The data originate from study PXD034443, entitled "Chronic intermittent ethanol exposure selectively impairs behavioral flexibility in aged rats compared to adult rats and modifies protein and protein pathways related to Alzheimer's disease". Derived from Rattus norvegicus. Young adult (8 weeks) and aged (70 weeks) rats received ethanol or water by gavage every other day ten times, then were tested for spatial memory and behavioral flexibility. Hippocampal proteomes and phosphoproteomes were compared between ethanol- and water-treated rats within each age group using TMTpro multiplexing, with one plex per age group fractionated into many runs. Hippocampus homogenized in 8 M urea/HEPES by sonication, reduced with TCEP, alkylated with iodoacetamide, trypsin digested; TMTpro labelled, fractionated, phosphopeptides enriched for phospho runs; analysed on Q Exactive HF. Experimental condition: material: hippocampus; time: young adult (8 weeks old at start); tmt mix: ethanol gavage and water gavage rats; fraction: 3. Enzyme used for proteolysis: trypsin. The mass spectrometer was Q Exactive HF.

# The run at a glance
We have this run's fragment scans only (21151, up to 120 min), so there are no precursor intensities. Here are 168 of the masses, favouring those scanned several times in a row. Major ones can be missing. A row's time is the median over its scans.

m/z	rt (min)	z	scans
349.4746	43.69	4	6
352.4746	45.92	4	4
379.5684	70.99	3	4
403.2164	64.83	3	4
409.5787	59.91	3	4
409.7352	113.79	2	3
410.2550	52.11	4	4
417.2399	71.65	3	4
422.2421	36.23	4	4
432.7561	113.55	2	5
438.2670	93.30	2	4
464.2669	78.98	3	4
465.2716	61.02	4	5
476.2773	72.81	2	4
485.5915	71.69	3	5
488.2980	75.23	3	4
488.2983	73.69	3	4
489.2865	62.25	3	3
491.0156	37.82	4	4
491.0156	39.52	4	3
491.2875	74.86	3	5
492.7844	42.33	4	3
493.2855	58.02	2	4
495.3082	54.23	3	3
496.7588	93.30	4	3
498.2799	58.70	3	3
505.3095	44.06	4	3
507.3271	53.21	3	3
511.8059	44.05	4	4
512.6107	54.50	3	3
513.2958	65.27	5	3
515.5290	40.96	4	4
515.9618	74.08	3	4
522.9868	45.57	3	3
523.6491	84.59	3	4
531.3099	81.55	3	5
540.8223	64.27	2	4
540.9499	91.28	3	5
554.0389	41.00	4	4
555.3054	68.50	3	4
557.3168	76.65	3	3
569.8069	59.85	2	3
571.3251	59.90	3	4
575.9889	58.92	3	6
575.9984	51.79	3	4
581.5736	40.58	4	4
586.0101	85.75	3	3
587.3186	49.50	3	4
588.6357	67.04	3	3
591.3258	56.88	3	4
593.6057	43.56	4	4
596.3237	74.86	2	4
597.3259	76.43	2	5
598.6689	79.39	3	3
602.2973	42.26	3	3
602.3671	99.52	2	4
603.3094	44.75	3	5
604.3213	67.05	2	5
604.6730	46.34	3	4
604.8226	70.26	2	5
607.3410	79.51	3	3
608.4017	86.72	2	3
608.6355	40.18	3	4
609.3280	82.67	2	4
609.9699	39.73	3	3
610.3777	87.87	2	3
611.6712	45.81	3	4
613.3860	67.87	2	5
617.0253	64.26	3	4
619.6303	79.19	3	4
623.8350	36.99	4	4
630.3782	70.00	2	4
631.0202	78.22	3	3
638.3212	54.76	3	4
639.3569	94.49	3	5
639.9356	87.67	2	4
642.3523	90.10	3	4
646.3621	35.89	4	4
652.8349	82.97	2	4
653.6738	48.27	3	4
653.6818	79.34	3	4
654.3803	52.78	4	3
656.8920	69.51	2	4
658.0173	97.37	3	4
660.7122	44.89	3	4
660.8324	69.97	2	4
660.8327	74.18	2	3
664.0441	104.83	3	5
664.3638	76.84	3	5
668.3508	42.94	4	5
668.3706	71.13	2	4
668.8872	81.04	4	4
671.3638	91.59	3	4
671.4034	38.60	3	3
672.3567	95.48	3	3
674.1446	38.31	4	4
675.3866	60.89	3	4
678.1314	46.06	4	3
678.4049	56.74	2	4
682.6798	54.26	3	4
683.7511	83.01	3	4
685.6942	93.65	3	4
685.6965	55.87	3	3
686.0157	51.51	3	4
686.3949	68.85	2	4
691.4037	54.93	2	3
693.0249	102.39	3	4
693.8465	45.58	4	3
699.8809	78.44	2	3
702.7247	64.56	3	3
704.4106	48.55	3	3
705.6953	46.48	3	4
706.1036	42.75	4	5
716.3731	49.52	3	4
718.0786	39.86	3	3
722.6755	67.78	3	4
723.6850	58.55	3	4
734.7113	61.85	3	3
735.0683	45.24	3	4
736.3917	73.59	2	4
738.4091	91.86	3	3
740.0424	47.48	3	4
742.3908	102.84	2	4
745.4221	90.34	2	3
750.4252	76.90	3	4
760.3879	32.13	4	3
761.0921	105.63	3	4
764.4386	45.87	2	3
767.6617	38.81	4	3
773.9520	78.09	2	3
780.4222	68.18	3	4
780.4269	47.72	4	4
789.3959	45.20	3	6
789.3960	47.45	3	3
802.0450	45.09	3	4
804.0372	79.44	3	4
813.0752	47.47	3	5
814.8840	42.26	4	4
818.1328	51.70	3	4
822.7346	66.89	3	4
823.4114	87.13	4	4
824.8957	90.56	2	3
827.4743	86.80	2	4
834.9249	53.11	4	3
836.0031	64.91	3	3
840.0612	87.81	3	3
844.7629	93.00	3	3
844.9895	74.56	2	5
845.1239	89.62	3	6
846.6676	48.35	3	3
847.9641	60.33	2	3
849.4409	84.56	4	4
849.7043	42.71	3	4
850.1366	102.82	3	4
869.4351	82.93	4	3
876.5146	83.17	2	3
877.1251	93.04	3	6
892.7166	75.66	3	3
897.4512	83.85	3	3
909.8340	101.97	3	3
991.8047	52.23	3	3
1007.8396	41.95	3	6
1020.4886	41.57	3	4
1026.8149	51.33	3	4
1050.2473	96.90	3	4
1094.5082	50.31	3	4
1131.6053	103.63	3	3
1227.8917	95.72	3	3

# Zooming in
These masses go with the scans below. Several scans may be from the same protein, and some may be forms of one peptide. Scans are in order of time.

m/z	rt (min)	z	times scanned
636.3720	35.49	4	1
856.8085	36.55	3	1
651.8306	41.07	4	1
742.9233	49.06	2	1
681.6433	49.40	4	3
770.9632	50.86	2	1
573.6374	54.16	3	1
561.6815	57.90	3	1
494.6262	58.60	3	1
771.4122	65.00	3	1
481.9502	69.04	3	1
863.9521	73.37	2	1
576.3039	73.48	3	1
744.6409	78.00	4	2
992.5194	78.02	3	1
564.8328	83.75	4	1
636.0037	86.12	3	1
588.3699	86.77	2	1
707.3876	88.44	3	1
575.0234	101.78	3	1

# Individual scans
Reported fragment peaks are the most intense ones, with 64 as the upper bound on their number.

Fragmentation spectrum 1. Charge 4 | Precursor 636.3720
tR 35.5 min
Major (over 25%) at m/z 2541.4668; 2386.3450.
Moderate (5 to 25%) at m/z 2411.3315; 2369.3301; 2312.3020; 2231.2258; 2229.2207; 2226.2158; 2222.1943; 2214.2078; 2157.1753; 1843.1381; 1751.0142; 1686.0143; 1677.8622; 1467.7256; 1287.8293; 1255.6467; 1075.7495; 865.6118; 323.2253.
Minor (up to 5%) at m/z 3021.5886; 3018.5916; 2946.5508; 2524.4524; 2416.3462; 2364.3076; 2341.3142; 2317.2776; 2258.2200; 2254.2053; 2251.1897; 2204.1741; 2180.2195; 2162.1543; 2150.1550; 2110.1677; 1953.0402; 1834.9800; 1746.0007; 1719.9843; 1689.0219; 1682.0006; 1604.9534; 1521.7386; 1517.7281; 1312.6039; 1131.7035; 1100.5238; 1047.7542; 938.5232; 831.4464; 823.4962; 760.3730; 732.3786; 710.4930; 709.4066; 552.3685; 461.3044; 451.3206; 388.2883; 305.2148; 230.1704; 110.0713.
Assignment: (+304.21)-KK(+304.21)PLPDTSEDRDTK(+304.21)
Confidence in the match: medium
Other possibilities: K(+304.21)K(+304.21)PLPDTSEDRDTK(+304.21), very low
The peaks do not settle the modification site.
Source protein: Striatin (Strn, P70483)
Identified fragments (best match):
y(12) 1677.8622
y(8) 1255.6467
y(10) 1467.7256
b(2) 865.6118
b(4) 1075.7495
b(6) 1287.8293
y(4) 823.4962
y(5) 938.5232
y(1) 451.3206
tag ion 305.2148
y(2) 552.3685
a(4) 1047.7542
b(10) 1719.9843
b(9) 1604.9534
y(13) 2110.1677

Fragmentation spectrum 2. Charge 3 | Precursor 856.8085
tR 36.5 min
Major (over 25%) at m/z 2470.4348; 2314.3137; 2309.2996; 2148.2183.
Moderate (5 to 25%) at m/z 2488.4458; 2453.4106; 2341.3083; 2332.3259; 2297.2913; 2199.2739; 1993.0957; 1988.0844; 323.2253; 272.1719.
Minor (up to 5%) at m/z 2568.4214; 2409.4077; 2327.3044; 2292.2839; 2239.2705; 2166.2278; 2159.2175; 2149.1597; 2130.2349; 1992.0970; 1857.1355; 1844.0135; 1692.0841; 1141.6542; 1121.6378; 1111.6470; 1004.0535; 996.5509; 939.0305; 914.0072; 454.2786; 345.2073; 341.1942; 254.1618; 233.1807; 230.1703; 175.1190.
Assignment: unknown

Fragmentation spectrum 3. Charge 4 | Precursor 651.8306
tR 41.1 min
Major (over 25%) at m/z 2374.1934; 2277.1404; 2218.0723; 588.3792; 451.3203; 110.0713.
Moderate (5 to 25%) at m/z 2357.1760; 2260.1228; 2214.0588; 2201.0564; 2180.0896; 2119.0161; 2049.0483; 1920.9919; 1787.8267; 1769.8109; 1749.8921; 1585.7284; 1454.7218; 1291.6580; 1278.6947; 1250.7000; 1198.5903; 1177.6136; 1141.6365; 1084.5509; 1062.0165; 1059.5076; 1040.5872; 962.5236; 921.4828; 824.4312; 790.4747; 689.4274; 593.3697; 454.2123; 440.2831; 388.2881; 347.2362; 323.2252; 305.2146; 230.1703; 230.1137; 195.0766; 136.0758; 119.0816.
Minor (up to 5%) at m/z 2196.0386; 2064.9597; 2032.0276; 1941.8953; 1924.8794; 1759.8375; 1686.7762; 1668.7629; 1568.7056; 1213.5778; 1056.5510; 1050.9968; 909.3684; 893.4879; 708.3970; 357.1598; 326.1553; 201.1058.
Assignment: (+304.21)-TQPPMQYYNSQGDTTHK(+304.21)
Confidence in the match: high
Other possibilities: none close
Source protein: Plakophilin 4 (Pkp4, F1M2K6)
Identified fragments:
y(2) 588.3792
immonium H 110.0713
y(1) 451.3203
y(4) 790.4747
tag ion 305.2146
y(6) 962.5236
y(8) 1177.6136
y(3) 689.4274
y(9) 1291.6580
y(10) 1454.7218
immonium Y 136.0758
internal QPPM 454.2123
internal PPM 326.1553
internal PMQ 357.1598

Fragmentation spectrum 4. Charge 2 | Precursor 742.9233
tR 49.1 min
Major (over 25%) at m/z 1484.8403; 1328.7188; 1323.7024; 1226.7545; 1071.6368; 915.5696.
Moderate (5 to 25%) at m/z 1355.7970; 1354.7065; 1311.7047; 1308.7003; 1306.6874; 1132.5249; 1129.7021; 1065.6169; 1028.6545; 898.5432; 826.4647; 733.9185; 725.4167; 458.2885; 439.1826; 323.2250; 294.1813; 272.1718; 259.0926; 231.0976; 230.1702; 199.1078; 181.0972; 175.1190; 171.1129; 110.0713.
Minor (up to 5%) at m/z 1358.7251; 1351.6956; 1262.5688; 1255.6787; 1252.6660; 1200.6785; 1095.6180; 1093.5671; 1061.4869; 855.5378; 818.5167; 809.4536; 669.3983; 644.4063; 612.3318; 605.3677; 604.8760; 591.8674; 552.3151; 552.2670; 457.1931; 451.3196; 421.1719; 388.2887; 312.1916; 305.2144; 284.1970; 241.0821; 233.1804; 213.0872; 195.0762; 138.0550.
Assignment: EEPTLPNK(+304.21)PR
Confidence in the match: high
Other possibilities: none close
Source protein: Sodium/potassium/calcium exchanger 2 (Slc24a2, O54701)
Identified fragments:
y(8) 1226.7545
y(5) 915.5696
p 1484.8403
y(6) 1028.6545
p-H2O++ 733.9185
y(5)-NH3 898.5432
y(5)++ 458.2885
internal PT-H2O 181.0972
y(7) 1129.7021
b(2) 259.0926
a(2) 231.0976
y(9) 1355.7970
internal PT 199.1078
y(2) 272.1718
internal PT-CO 171.1129
b(4)-H2O 439.1826
internal PTL-H2O 294.1813
y(1) 175.1190
b(2)-H2O 241.0821
internal PNK(+304.21) 644.4063
tag ion 305.2144
y(9)-H2O++ 669.3983
y(8)-NH3++ 605.3677
y(4) 818.5167
b(4) 457.1931
y(8)-H2O++ 604.8760
internal PTL 312.1916
b(5)-H2O 552.2670

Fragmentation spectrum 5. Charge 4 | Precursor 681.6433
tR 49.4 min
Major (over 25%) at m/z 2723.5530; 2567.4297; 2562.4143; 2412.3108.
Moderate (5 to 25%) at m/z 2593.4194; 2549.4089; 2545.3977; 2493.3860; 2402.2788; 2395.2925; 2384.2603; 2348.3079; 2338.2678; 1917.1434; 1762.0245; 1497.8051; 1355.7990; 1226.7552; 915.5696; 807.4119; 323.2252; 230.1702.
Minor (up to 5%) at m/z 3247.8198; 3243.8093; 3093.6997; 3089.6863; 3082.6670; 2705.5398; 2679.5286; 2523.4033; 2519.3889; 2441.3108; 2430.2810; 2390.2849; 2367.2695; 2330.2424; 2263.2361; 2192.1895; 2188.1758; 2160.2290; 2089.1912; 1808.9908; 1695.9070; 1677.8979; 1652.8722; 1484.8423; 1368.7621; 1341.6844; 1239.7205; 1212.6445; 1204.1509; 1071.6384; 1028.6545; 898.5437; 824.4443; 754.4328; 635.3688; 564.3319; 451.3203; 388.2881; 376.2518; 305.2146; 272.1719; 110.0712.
Against scan 4, the neutral mass is about 1238.71 Da heavier. Shared peaks include that scan's y(2), y(5), y(6), y(8) and y(9). Moved by the same mass: scan 4's b(2) to 1497.8051 (b(9) here), b(4) to 1695.9070 (b(11) here).
Assignment: (+304.21)-ASTAGDK(+304.21)EEPTLPNK(+304.21)PR
Confidence in the match: high
Other possibilities: none close
Source protein: Sodium/potassium/calcium exchanger 2 (Slc24a2, O54701)
Identified fragments:
p 2723.5530
y(8) 1226.7552
y(5) 915.5696
b(9) 1497.8051
y(16) 2348.3079
y(11) 1917.1434
b(6) 807.4119
y(9) 1355.7990
b(8) 1368.7621
y(13) 2089.1912
y(5)-NH3 898.5437
b(11) 1695.9070
tag ion 305.2146
y(2) 272.1719
b(12) 1808.9908
b(1) 376.2518
y(6) 1028.6545
y(10) 1484.8423
y(15)+++ 754.4328
b(7) 1239.7205
y(14) 2160.2290
b(4) 635.3688
b(11)-H2O 1677.8979
b(3) 564.3319

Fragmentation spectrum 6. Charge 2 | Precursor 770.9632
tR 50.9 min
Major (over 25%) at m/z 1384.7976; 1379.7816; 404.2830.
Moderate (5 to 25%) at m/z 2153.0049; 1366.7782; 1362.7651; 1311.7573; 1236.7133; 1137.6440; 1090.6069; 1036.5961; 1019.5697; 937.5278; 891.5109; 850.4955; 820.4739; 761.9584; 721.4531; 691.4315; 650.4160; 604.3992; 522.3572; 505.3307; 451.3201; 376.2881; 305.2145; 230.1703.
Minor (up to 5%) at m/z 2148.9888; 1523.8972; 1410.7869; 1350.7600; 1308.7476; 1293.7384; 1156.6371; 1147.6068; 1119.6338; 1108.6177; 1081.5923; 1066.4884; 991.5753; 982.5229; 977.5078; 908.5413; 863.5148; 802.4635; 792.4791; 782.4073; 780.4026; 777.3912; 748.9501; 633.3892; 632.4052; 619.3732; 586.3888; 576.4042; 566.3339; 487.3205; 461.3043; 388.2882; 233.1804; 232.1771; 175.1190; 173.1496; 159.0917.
Assignment: (+304.21)-VTVSEAQAK(+304.21)
Confidence in the match: high
Other possibilities: none close
Source protein: Sodium/potassium/calcium exchanger 2 (Slc24a2, O54701)
Identified fragments:
b(1) 404.2830
y(6) 937.5278
y(8) 1137.6440
b(7) 1019.5697
b(5) 820.4739
y(1) 451.3201
y(2) 522.3572
b(2) 505.3307
y(4) 721.4531
b(6) 891.5109
b(3) 604.3992
b(8) 1090.6069
a(1) 376.2881
tag ion 305.2145
y(3) 650.4160
b(4) 691.4315
y(7) 1036.5961
y(5) 850.4955
p-H2O++ 761.9584
b(5)-H2O 802.4635
b(3)-H2O 586.3888
a(3) 576.4042
a(7) 991.5753
a(5) 792.4791
y(3)-NH3 633.3892
b(2)-H2O 487.3205
a(6) 863.5148
y(8)-H2O 1119.6338
y(3)-H2O 632.4052

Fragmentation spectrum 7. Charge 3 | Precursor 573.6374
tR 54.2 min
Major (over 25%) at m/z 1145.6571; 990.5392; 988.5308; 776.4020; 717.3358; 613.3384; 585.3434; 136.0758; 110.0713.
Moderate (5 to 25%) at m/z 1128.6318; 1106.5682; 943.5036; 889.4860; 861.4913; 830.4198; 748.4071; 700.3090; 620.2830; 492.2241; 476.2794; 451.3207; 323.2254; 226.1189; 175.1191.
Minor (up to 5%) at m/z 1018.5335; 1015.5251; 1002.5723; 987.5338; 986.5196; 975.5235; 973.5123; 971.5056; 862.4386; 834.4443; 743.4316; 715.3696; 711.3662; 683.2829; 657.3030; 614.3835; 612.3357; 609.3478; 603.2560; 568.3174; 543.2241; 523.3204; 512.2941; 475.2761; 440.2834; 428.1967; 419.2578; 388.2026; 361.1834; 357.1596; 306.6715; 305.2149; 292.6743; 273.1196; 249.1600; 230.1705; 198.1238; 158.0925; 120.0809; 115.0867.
Assignment: (+304.21)-NGHYIIPQMADR
Confidence in the match: high
Other possibilities: none close
Source protein: ARF GTPase-activating protein GIT1 (Git1, Q9Z272)
Identified fragments:
b(3) 613.3384
y(6) 717.3358
a(3) 585.3434
b(4) 776.4020
immonium H 110.0713
immonium Y 136.0758
b(2) 476.2794
y(7) 830.4198
y(8) 943.5036
y(1) 175.1191
a(4) 748.4071
y(9) 1106.5682
b(5) 889.4860
a(5) 861.4913
internal PQ 226.1189
y(6)-NH3 700.3090
y(5) 620.2830
y(4) 492.2241
b(1) 419.2578
tag ion 305.2149
internal PQM 357.1596
y(5)-NH3 603.2560
internal PQMAD 543.2241
internal PQMA 428.1967
b(6) 1002.5723
y(2)-NH3 273.1196
y(1)-NH3 158.0925
y(3) 361.1834
internal PQ-CO 198.1238

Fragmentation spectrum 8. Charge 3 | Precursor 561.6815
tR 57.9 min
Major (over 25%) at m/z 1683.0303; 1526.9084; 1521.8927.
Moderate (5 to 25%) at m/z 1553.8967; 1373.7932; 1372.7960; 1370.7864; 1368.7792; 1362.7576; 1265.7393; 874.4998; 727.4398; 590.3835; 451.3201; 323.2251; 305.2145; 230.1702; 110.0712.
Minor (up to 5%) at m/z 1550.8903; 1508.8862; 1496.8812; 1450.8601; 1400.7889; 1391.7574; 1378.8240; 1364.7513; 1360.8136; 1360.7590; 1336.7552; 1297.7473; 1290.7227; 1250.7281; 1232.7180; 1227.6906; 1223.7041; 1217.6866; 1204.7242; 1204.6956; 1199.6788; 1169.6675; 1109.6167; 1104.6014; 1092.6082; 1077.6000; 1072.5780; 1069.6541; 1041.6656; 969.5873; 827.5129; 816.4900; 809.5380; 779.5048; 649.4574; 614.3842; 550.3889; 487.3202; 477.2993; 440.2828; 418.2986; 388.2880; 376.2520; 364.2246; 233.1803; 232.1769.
Assignment: no reliable match

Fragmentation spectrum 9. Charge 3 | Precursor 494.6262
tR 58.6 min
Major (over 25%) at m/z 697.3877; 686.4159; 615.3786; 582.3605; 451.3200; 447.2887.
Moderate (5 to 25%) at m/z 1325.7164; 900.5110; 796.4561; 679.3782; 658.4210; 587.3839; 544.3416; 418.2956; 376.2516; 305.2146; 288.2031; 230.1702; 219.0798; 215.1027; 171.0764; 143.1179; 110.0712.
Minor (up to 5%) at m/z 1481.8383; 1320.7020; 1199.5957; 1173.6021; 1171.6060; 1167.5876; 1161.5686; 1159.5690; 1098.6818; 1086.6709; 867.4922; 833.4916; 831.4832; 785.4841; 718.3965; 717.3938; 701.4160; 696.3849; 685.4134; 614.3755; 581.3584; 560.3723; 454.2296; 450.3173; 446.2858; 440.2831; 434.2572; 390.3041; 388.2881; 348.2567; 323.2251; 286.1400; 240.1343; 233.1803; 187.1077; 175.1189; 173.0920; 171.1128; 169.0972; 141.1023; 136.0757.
Assignment: (+304.21)-AAPAAVDMK(+304.21)
Confidence in the match: high
Other possibilities: none close
Source protein: 5'-nucleotidase domain containing 3 (Nt5dc3, D3ZAI6)
Identified fragments:
b(4) 615.3786
b(5) 686.4159
b(2) 447.2887
y(1) 451.3200
y(3) 697.3877
y(2) 582.3605
b(1) 376.2516
b(3) 544.3416
a(4) 587.3839
a(5) 658.4210
tag ion 305.2146
internal AV-CO 143.1179
b(7) 900.5110
y(4) 796.4561
y(3)-H2O 679.3782
internal VD 215.1027
internal AP 169.0972
internal AVD 286.1400
a(1) 348.2567
internal AV 171.1128
internal APA 240.1343
internal VD-CO 187.1077
b(6) 785.4841
internal AP-CO 141.1023
internal PAAVD 454.2296
y(5) 867.4922

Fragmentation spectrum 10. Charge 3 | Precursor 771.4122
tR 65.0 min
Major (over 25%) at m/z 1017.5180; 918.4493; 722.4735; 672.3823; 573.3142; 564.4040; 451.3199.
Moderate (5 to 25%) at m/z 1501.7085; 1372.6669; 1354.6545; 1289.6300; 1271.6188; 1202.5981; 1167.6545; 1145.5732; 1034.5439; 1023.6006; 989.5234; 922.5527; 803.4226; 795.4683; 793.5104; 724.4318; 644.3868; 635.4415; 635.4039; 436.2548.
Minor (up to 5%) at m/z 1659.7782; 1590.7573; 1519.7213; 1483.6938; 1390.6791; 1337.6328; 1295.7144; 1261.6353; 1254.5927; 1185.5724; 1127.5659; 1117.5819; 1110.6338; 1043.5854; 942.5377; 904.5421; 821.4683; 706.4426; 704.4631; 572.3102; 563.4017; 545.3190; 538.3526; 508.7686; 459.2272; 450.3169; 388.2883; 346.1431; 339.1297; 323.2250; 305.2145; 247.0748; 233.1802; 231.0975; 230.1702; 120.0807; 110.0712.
Assignment: (+304.21)-MHVMDVQGSTEASAIK(+304.21)
Confidence in the match: high
Other possibilities: none close
Source protein: Protein disulfide-isomerase A4 (Pdia4, P38659)
Identified fragments:
b(5) 918.4493
y(1) 451.3199
b(6) 1017.5180
b(3) 672.3823
b(2) 573.3142
y(4) 722.4735
y(2) 564.4040
b(8) 1202.5981
b(7) 1145.5732
y(5) 793.5104
y(3) 635.4415
a(6) 989.5234
b(4) 803.4226
b(9)-H2O 1271.6188
b(10)-H2O 1372.6669
b(1) 436.2548
y(6) 922.5527
b(11)-H2O 1501.7085
y(9) 1167.6545
b(9) 1289.6300
a(3) 644.3868
y(7) 1023.6006
b(11) 1519.7213
immonium H 110.0712
a(2) 545.3190
a(7) 1117.5819
tag ion 305.2145
b(13)-H2O 1659.7782
a(9) 1261.6353
y(8) 1110.6338
b(7)-H2O 1127.5659
b(12) 1590.7573
internal VMD 346.1431
internal TE 231.0975
y(6)-H2O 904.5421
internal MD 247.0748
b(8)-NH3 1185.5724
b(10) 1390.6791
y(10) 1295.7144
y(4)-H2O 704.4631

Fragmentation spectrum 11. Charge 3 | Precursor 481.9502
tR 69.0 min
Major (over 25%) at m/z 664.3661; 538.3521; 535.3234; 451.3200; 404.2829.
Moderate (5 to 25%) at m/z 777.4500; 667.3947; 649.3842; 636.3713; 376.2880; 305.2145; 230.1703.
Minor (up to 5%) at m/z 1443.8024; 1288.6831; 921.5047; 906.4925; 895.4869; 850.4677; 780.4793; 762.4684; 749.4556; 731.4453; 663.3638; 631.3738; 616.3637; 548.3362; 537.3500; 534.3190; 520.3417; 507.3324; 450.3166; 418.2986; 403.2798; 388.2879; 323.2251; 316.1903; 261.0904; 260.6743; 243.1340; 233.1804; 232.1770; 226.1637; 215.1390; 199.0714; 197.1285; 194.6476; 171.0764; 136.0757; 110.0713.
Assignment: (+304.21)-VMELESK(+304.21)
Confidence in the match: high
Other possibilities: none close
Source protein: Platelet-activating factor acetylhydrolase IB subunit alpha (Pafah1b1, P63004)
Identified fragments:
b(3) 664.3661
y(2) 538.3521
b(2) 535.3234
b(1) 404.2829
y(1) 451.3200
b(4) 777.4500
y(3) 667.3947
a(3) 636.3713
y(3)-H2O 649.3842
tag ion 305.2145
a(1) 376.2880
a(4) 749.4556
internal EL-CO 215.1390
internal EL 243.1340
y(1)++ 226.1637
y(4) 780.4793
internal ME 261.0904
y(2)-H2O 520.3417
b(5) 906.4925
a(2) 507.3324
y(2)-H2O++ 260.6743
y(4)-H2O 762.4684

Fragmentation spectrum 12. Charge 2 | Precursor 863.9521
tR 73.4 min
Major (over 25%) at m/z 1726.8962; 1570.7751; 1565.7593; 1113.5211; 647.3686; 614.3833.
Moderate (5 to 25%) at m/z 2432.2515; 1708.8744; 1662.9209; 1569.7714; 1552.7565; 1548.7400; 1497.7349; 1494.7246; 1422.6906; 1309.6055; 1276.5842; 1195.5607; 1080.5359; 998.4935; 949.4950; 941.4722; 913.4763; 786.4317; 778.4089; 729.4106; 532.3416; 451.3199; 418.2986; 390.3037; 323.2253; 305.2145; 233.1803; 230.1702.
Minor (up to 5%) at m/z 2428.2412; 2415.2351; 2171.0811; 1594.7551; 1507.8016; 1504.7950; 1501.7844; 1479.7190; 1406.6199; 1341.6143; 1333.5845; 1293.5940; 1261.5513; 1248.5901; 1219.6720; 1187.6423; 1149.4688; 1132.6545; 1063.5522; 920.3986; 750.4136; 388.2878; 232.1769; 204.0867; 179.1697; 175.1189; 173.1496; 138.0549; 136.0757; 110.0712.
Assignment: (+304.21)-LNDMYGDYK(+304.21)
Confidence in the match: high
Other possibilities: none close
Source protein: Monocarboxylate transporter 1 (Slc16a1, P53987)
Identified fragments:
p 1726.8962
b(3) 647.3686
b(7) 1113.5211
y(2) 614.3833
y(4) 786.4317
b(1) 418.2986
y(6) 1080.5359
b(4) 778.4089
y(1) 451.3199
y(5) 949.4950
tag ion 305.2145
b(5) 941.4722
y(8) 1309.6055
a(1) 390.3037
b(8) 1276.5842
b(2) 532.3416
a(5) 913.4763
y(3) 729.4106
y(7) 1195.5607
b(6) 998.4935
a(8) 1248.5901
a(4) 750.4136
immonium Y 136.0757

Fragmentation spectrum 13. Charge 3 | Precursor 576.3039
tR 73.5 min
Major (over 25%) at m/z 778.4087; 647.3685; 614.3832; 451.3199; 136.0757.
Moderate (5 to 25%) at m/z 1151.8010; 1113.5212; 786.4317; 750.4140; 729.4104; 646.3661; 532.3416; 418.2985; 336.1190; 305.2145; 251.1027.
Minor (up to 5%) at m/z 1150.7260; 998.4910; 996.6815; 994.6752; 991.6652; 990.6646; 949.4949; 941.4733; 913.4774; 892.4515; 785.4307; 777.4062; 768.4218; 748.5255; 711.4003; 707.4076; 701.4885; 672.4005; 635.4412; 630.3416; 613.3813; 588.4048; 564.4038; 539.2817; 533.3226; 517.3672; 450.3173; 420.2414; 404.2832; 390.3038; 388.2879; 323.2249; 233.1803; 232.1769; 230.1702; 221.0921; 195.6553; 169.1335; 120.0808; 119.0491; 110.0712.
The same neutral mass as scan 12, at another charge and at about the same time. Shared peaks include scan 12's b(5), b(6), b(7), y(1), y(2), y(3), y(4) and y(5).
Assignment: (+304.21)-LNDMYGDYK(+304.21)
Confidence in the match: high
Other possibilities: none close
Source protein: Monocarboxylate transporter 1 (Slc16a1, P53987)
Identified fragments:
b(3) 647.3685
immonium Y 136.0757
y(1) 451.3199
b(4) 778.4087
y(2) 614.3832
y(4) 786.4317
y(3) 729.4104
b(1) 418.2985
a(4) 750.4140
tag ion 305.2145
b(2) 532.3416
b(7) 1113.5212
internal YGD 336.1190
y(5) 949.4949
y(4)-H2O 768.4218
b(5) 941.4733
internal YG 221.0921
b(3)-NH3 630.3416
a(1) 390.3038
a(5) 913.4774
b(6) 998.4910
y(3)-H2O 711.4003

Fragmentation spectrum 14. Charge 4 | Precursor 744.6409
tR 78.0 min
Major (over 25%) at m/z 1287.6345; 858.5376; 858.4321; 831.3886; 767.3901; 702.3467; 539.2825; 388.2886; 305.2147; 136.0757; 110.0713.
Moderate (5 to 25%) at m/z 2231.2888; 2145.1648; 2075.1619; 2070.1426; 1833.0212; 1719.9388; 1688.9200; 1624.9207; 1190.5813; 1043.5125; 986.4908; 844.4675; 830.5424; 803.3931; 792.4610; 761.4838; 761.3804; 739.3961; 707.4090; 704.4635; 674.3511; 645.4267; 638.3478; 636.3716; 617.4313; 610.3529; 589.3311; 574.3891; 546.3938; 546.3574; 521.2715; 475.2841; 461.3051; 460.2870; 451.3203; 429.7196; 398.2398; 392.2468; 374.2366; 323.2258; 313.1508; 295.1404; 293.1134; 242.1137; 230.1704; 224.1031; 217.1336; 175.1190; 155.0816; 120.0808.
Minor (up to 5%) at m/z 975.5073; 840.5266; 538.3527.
Assignment: (+304.21)-SM(+15.99)YEPGSALK(+304.21)PFGGAPGDELATR
Confidence in the match: high
Other possibilities: none close
Source protein: ARF GTPase-activating protein GIT1 (Git1, Q9Z272)
Identified fragments:
y(13) 1287.6345
b(4) 831.3886
b(2) 539.2825
immonium Y 136.0757
y(8) 858.4321
b(3) 702.3467
b(4)-CH4SO 767.3901
tag ion 305.2147
internal PGSALK(+304.21) 858.5376
y(11) 1043.5125
y(19) 2145.1648
y(5) 589.3311
y(14) 1719.9388
b(10) 1688.9200
b(2)-H2O 521.2715
a(3) 674.3511
b(1) 392.2468
y(12) 1190.5813
b(10)-CH4SO 1624.9207
y(7) 761.3804
internal PG 155.0816
internal PGS 242.1137
a(4) 803.3931
y(10) 986.4908
internal PGSA 313.1508
b(3)-CH4SO 638.3478
internal LK(+304.21) 546.3938
internal PGS-H2O 224.1031
y(1) 175.1190
internal ALK(+304.21) 617.4313
immonium F 120.0808
y(15) 1833.0212
b(2)-CH4SO 475.2841
y(8)++ 429.7196
y(4) 460.2870
internal YE 293.1134
internal SALK(+304.21) 704.4635

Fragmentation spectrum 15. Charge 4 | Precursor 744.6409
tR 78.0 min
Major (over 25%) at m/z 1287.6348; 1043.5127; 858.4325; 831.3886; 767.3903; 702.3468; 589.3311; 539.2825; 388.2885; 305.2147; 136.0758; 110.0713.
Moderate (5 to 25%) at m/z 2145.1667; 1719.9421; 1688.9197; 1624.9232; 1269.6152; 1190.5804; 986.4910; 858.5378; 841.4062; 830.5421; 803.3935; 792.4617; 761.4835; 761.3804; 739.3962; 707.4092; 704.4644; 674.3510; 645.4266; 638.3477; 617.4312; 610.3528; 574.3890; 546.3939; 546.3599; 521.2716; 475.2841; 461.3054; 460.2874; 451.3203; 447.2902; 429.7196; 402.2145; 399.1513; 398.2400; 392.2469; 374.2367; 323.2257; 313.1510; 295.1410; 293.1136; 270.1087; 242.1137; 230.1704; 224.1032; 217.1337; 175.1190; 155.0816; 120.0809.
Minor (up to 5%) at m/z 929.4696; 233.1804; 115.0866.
The same precursor as scan 14 and at about the same time. The peaks in common include scan 14's y(8), y(8)++, y(10), y(11), y(12), y(13), y(14) and y(19).
Assignment: (+304.21)-SM(+15.99)YEPGSALK(+304.21)PFGGAPGDELATR
Confidence in the match: high
Other possibilities: none close
Source protein: ARF GTPase-activating protein GIT1 (Git1, Q9Z272)
Identified fragments:
y(13) 1287.6348
b(2) 539.2825
immonium Y 136.0758
b(4) 831.3886
b(3) 702.3468
y(8) 858.4325
tag ion 305.2147
b(4)-CH4SO 767.3903
y(5) 589.3311
y(11) 1043.5127
internal PGSALK(+304.21) 858.5378
b(1) 392.2469
a(3) 674.3510
b(2)-H2O 521.2716
internal PGS 242.1137
y(14) 1719.9421
y(7) 761.3804
internal PG 155.0816
y(12) 1190.5804
b(3)-CH4SO 638.3477
b(2)-CH4SO 475.2841
internal PGSA 313.1510
y(19) 2145.1667
internal PGS-H2O 224.1032
a(4) 803.3935
y(1) 175.1190
y(10) 986.4910
internal LK(+304.21) 546.3939
b(10) 1688.9197
internal ALK(+304.21) 617.4312
immonium F 120.0809
y(4) 460.2874
b(10)-CH4SO 1624.9232
y(13)-H2O 1269.6152
internal PGDE 399.1513
internal YE 293.1136
y(8)-NH3 841.4062
y(8)++ 429.7196
internal SALK(+304.21) 704.4644
internal PGD 270.1087
y(9) 929.4696

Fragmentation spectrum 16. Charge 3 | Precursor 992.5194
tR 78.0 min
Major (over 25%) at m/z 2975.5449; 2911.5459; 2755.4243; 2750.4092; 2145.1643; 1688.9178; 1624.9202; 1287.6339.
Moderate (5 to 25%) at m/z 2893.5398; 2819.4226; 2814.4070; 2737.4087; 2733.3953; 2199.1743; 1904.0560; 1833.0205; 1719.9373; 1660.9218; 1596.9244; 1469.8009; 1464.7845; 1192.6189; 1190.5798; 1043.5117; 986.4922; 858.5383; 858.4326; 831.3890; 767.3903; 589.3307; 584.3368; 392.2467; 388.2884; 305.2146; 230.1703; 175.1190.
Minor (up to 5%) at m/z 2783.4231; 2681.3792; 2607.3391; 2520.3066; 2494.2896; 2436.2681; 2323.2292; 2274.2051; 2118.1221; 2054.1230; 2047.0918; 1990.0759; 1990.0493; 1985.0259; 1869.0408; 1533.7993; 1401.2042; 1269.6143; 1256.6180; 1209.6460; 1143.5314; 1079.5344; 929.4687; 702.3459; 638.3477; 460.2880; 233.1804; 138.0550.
The same neutral mass as scan 14, at another charge and at about the same time. Recurring here: scan 14's y(8), y(10), y(11), y(12), y(13), y(14), y(15) and y(19).
Assignment: (+304.21)-SM(+15.99)YEPGSALK(+304.21)PFGGAPGDELATR
Confidence in the match: high
Other possibilities: none close
Source protein: ARF GTPase-activating protein GIT1 (Git1, Q9Z272)
Identified fragments:
y(13) 1287.6339
p 2975.5449
y(19) 2145.1643
b(10)-CH4SO 1624.9202
b(10) 1688.9178
y(5) 589.3307
y(8) 858.4326
b(4)-CH4SO 767.3903
b(4) 831.3890
y(14) 1719.9373
y(11) 1043.5117
internal PGSALK(+304.21) 858.5383
tag ion 305.2146
y(16) 1904.0560
y(15) 1833.0205
y(10) 986.4922
y(1) 175.1190
b(9)-CH4SO 1192.6189
b(1) 392.2467
a(10) 1660.9218
y(12) 1190.5798
b(15)-CH4SO 2054.1230
y(4) 460.2880
b(15) 2118.1221
b(13) 1990.0493
b(9) 1256.6180
y(13)-H2O 1269.6143
y(9) 929.4687
y(22)-CH4SO 2520.3066
b(8)-CH4SO 1079.5344
b(18)-CH4SO 2323.2292
b(3)-CH4SO 638.3477
b(3) 702.3459
b(8) 1143.5314
y(20) 2274.2051
b(14) 2047.0918
b(12)-CH4SO 1869.0408
b(22)-H2O 2783.4231

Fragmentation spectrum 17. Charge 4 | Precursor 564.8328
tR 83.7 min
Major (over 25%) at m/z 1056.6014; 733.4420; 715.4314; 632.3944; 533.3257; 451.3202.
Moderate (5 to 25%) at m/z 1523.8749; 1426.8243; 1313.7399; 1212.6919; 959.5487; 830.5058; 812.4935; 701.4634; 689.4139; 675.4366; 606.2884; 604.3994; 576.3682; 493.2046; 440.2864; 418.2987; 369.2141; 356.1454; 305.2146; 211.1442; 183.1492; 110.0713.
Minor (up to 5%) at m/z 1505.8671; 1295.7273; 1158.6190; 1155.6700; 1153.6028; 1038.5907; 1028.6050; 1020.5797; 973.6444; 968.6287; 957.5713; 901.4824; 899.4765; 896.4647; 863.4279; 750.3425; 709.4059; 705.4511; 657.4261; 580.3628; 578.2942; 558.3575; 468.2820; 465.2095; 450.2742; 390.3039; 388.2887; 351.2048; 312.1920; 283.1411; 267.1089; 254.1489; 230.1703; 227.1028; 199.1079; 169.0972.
Assignment: (+304.21)-LDVTPLTGVPEEHIK(+304.21)
Confidence in the match: high
Other possibilities: none close
Source protein: NADH dehydrogenase [ubiquinone] iron-sulfur protein 4, mitochondrial (Ndufs4, Q5XIF3)
Identified fragments:
y(6) 1056.6014
b(2) 533.3257
y(1) 451.3202
b(3) 632.3944
b(4) 733.4420
b(4)-H2O 715.4314
y(3) 701.4634
y(9) 1313.7399
internal PL-CO 183.1492
b(1) 418.2987
immonium H 110.0713
internal PL 211.1442
internal PEEH 493.2046
y(8) 1212.6919
internal PLTG 369.2141
b(11) 1426.8243
internal PEE 356.1454
y(5) 959.5487
y(11) 1523.8749
internal PEEHI 606.2884
a(3) 604.3994
tag ion 305.2146
y(4)-H2O 812.4935
internal TPL 312.1920
internal PE 227.1028
y(6)-H2O 1038.5907
y(11)-H2O 1505.8671
y(7) 1155.6700
a(4) 705.4511
internal PLTGV 468.2820
internal GVP 254.1489
internal EH 267.1089
y(9)-H2O 1295.7273
a(1) 390.3039
internal TP 199.1079

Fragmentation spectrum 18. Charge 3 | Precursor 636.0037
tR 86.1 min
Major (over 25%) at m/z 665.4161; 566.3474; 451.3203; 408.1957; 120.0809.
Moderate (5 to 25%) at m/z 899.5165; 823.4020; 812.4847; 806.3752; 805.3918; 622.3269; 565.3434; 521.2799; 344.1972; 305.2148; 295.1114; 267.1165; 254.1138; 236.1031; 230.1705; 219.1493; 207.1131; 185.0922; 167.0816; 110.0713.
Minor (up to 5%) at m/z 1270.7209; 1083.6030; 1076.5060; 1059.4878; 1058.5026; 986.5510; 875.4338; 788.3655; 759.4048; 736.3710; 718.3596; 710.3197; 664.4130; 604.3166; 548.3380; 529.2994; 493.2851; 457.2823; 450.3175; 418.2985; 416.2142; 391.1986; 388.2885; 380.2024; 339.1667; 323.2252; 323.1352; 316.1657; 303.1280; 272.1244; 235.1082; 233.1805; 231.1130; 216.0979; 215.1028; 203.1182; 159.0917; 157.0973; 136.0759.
Assignment: M(+15.99)FLITNSPSSFVDK(+304.21)
Confidence in the match: high
Other possibilities: none close
Source protein: 5'-nucleotidase domain containing 3 (Nt5dc3, D3ZAI6)
Identified fragments:
y(2) 566.3474
immonium F 120.0809
b(3) 408.1957
y(1) 451.3203
y(3) 665.4161
b(2) 295.1114
b(7) 823.4020
b(4) 521.2799
a(2) 267.1165
b(7)-H2O 805.3918
internal SPS-H2O 254.1138
y(4) 812.4847
tag ion 305.2148
internal SF-CO 207.1131
b(3)-CH4SO 344.1972
b(7)-NH3 806.3752
b(5) 622.3269
internal SP 185.0922
y(5) 899.5165
internal SP-H2O 167.0816
internal SP-CO 157.0973
internal TNS 303.1280
b(5)-H2O 604.3166
b(6) 736.3710
internal SF 235.1082
a(4) 493.2851
y(6) 986.5510
b(10)-H2O 1076.5060
internal SPS 272.1244
b(2)-CH4SO 231.1130
b(6)-H2O 718.3596
b(7)-CH4SO 759.4048
internal ITNS 416.2142
a(3) 380.2024
internal TN 216.0979
y(2)-H2O 548.3380
internal VD 215.1028
b(4)-CH4SO 457.2823
y(7) 1083.6030

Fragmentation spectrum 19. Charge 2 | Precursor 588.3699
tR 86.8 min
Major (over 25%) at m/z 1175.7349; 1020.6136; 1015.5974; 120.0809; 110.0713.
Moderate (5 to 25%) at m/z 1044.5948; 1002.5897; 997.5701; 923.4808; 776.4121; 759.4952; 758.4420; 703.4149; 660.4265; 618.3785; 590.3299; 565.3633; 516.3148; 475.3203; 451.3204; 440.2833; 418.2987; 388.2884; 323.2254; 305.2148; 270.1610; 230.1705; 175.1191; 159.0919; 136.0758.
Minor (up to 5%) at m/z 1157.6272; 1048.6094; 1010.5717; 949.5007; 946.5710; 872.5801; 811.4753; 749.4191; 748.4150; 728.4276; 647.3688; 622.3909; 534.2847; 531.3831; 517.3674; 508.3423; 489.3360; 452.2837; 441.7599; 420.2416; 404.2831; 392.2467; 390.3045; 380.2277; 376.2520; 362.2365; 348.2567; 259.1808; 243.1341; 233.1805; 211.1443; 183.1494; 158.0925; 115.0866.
Assignment: (+304.21)-LLEVIER
Confidence in the match: fairly high
Other possibilities: none close
Source protein: Neuronal tyrosine-phosphorylated phosphoinositide-3-kinase adaptor 1 (Nyap1, D3ZDP7)
Identified fragments:
p 1175.7349
y(1) 175.1191
b(3) 660.4265
tag ion 305.2148
b(4) 759.4952
b(1) 418.2987
y(4) 516.3148
y(6) 758.4420
b(2) 531.3831
a(1) 390.3045
b(5) 872.5801
y(1)-NH3 158.0925

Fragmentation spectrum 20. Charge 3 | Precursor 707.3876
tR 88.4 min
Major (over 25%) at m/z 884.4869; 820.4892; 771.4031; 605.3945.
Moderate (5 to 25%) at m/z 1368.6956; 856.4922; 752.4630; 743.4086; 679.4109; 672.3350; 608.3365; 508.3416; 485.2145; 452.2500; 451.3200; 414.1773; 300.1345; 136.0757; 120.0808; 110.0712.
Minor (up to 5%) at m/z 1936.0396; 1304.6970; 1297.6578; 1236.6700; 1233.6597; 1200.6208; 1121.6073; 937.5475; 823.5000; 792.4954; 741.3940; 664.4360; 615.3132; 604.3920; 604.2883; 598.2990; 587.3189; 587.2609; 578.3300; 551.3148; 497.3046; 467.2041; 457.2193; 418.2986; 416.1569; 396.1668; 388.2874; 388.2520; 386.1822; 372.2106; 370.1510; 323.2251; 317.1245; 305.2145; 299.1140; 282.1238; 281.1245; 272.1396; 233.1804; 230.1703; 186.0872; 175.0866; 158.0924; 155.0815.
Assignment: (+304.21)-M(+15.99)YGVLPW(+15.99)NAFPGK(+304.21)
Confidence in the match: medium
Other possibilities: (+304.21)-M(+15.99)YGVLP(+15.99)WNAFPGK(+304.21), very low
The peaks do not settle the modification site.
Source protein: Myelin proteolipid protein (Plp1, P60203), if the peptide is right
Identified fragments (best match):
y(3) 605.3945
b(5) 884.4869
b(4) 771.4031
b(5)-CH4SO 820.4892
b(3) 672.3350
y(2) 508.3416
internal PW(+15.99)NA 485.2145
internal PW(+15.99) 300.1345
internal PW(+15.99)N 414.1773
y(1) 451.3200
y(4) 752.4630
a(4) 743.4086
immonium F 120.0808
b(1) 452.2500
b(3)-CH4SO 608.3365
immonium Y 136.0757
a(5) 856.4922
b(9) 1368.6956
b(2) 615.3132
tag ion 305.2145
y(5) 823.5000
internal PW(+15.99)-CO 272.1396
b(9)-CH4SO 1304.6970
b(8) 1297.6578
internal NA 186.0872
y(6) 937.5475
a(2) 587.3189
b(8)-CH4SO 1233.6597
b(2)-CH4SO 551.3148
y(8) 1236.6700
internal W(+15.99)N 317.1245
internal PG 155.0815
internal NA-CO 158.0924

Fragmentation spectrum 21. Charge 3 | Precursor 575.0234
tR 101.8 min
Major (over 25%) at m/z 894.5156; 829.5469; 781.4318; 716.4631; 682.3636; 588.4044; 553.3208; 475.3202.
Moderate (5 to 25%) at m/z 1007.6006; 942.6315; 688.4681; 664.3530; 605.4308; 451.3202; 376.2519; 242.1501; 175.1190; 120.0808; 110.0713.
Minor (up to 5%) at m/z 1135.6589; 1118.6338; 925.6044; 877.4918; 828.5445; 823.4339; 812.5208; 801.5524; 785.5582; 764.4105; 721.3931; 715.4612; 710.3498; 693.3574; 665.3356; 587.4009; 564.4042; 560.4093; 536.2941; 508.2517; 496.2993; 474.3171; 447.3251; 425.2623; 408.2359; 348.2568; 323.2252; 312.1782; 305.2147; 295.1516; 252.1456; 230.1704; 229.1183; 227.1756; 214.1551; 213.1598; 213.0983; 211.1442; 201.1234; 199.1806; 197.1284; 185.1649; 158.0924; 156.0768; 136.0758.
Assignment: (+304.21)-AVLQLLVEGALHR
Confidence in the match: high
Other possibilities: none close
Source protein: Similar to RIKEN cDNA 1110055N21 (Predicted) (Ints5, A6HZX2)
Identified fragments:
b(4) 716.4631
y(7) 781.4318
b(3) 588.4044
b(2) 475.3202
y(6) 682.3636
b(5) 829.5469
y(5) 553.3208
y(8) 894.5156
y(9) 1007.6006
y(1) 175.1190
b(1) 376.2519
immonium H 110.0713
y(6)-H2O 664.3530
b(6) 942.6315
internal LQ 242.1501
a(4) 688.4681
internal VL-CO 185.1649
y(2)-NH3 295.1516
y(2) 312.1782
y(7)-NH3 764.4105
y(4) 496.2993
a(1) 348.2568
y(3) 425.2623
y(5)-NH3 536.2941
tag ion 305.2147
a(5) 801.5524
b(5)-NH3 812.5208
y(6)-NH3 665.3356
internal VL 213.1598
internal VE-CO 201.1234
internal LL-CO 199.1806
y(10) 1135.6589
a(2) 447.3251
internal LL 227.1756
y(8)-NH3 877.4918
a(3) 560.4093
internal VE 229.1183
b(6)-NH3 925.6044
y(3)-NH3 408.2359
y(10)-NH3 1118.6338
internal LQ-CO 214.1551
y(1)-NH3 158.0924

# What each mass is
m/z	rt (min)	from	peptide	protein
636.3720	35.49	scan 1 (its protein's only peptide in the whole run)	(+304.21)-KK(+304.21)PLPDTSEDRDTK(+304.21) (site uncertain)	Strn (rests on one peptide)
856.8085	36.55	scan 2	unassigned	-
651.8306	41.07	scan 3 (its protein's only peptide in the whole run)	(+304.21)-TQPPMQYYNSQGDTTHK(+304.21)	Pkp4 (rests on one peptide)
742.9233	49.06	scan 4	EEPTLPNK(+304.21)PR	Slc24a2
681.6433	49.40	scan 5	(+304.21)-ASTAGDK(+304.21)EEPTLPNK(+304.21)PR	Slc24a2
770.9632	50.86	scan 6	(+304.21)-VTVSEAQAK(+304.21)	Slc24a2
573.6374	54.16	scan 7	(+304.21)-NGHYIIPQMADR	Git1
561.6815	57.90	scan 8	unassigned	-
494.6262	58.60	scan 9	(+304.21)-AAPAAVDMK(+304.21)	Nt5dc3
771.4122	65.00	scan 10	(+304.21)-MHVMDVQGSTEASAIK(+304.21)	Pdia4
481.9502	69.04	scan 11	(+304.21)-VMELESK(+304.21)	Pafah1b1
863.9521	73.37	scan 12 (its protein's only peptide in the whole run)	(+304.21)-LNDMYGDYK(+304.21)	Slc16a1 (rests on one peptide)
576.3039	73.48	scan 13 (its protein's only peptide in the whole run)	(+304.21)-LNDMYGDYK(+304.21)	Slc16a1 (rests on one peptide)
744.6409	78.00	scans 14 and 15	(+304.21)-SM(+15.99)YEPGSALK(+304.21)PFGGAPGDELATR	Git1
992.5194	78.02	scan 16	(+304.21)-SM(+15.99)YEPGSALK(+304.21)PFGGAPGDELATR	Git1
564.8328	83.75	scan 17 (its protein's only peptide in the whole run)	(+304.21)-LDVTPLTGVPEEHIK(+304.21)	Ndufs4 (rests on one peptide)
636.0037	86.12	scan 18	M(+15.99)FLITNSPSSFVDK(+304.21)	Nt5dc3
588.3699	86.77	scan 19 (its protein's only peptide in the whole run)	(+304.21)-LLEVIER	Nyap1 (rests on one peptide)
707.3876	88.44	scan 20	(+304.21)-M(+15.99)YGVLPW(+15.99)NAFPGK(+304.21) (uncertain)	Plp1, if the peptide is right
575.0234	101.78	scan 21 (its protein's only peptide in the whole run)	(+304.21)-AVLQLLVEGALHR	Ints5 (rests on one peptide)

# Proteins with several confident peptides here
- Scans 4, 5 and 6: 3 peptides of Sodium/potassium/calcium exchanger 2 (Slc24a2, O54701). These scans cover residues 303-328 of its 670 residues.
- Scans 7, 14, 15 and 16: 2 peptides of ARF GTPase-activating protein GIT1 (Git1, Q9Z272). These scans cover residues 243-254 and 517-539 of its 770 residues.
- Scans 9 and 18: 2 peptides of 5'-nucleotidase domain containing 3 (Nt5dc3, D3ZAI6). These scans cover residues 44-52 and 293-306 of its 546 residues.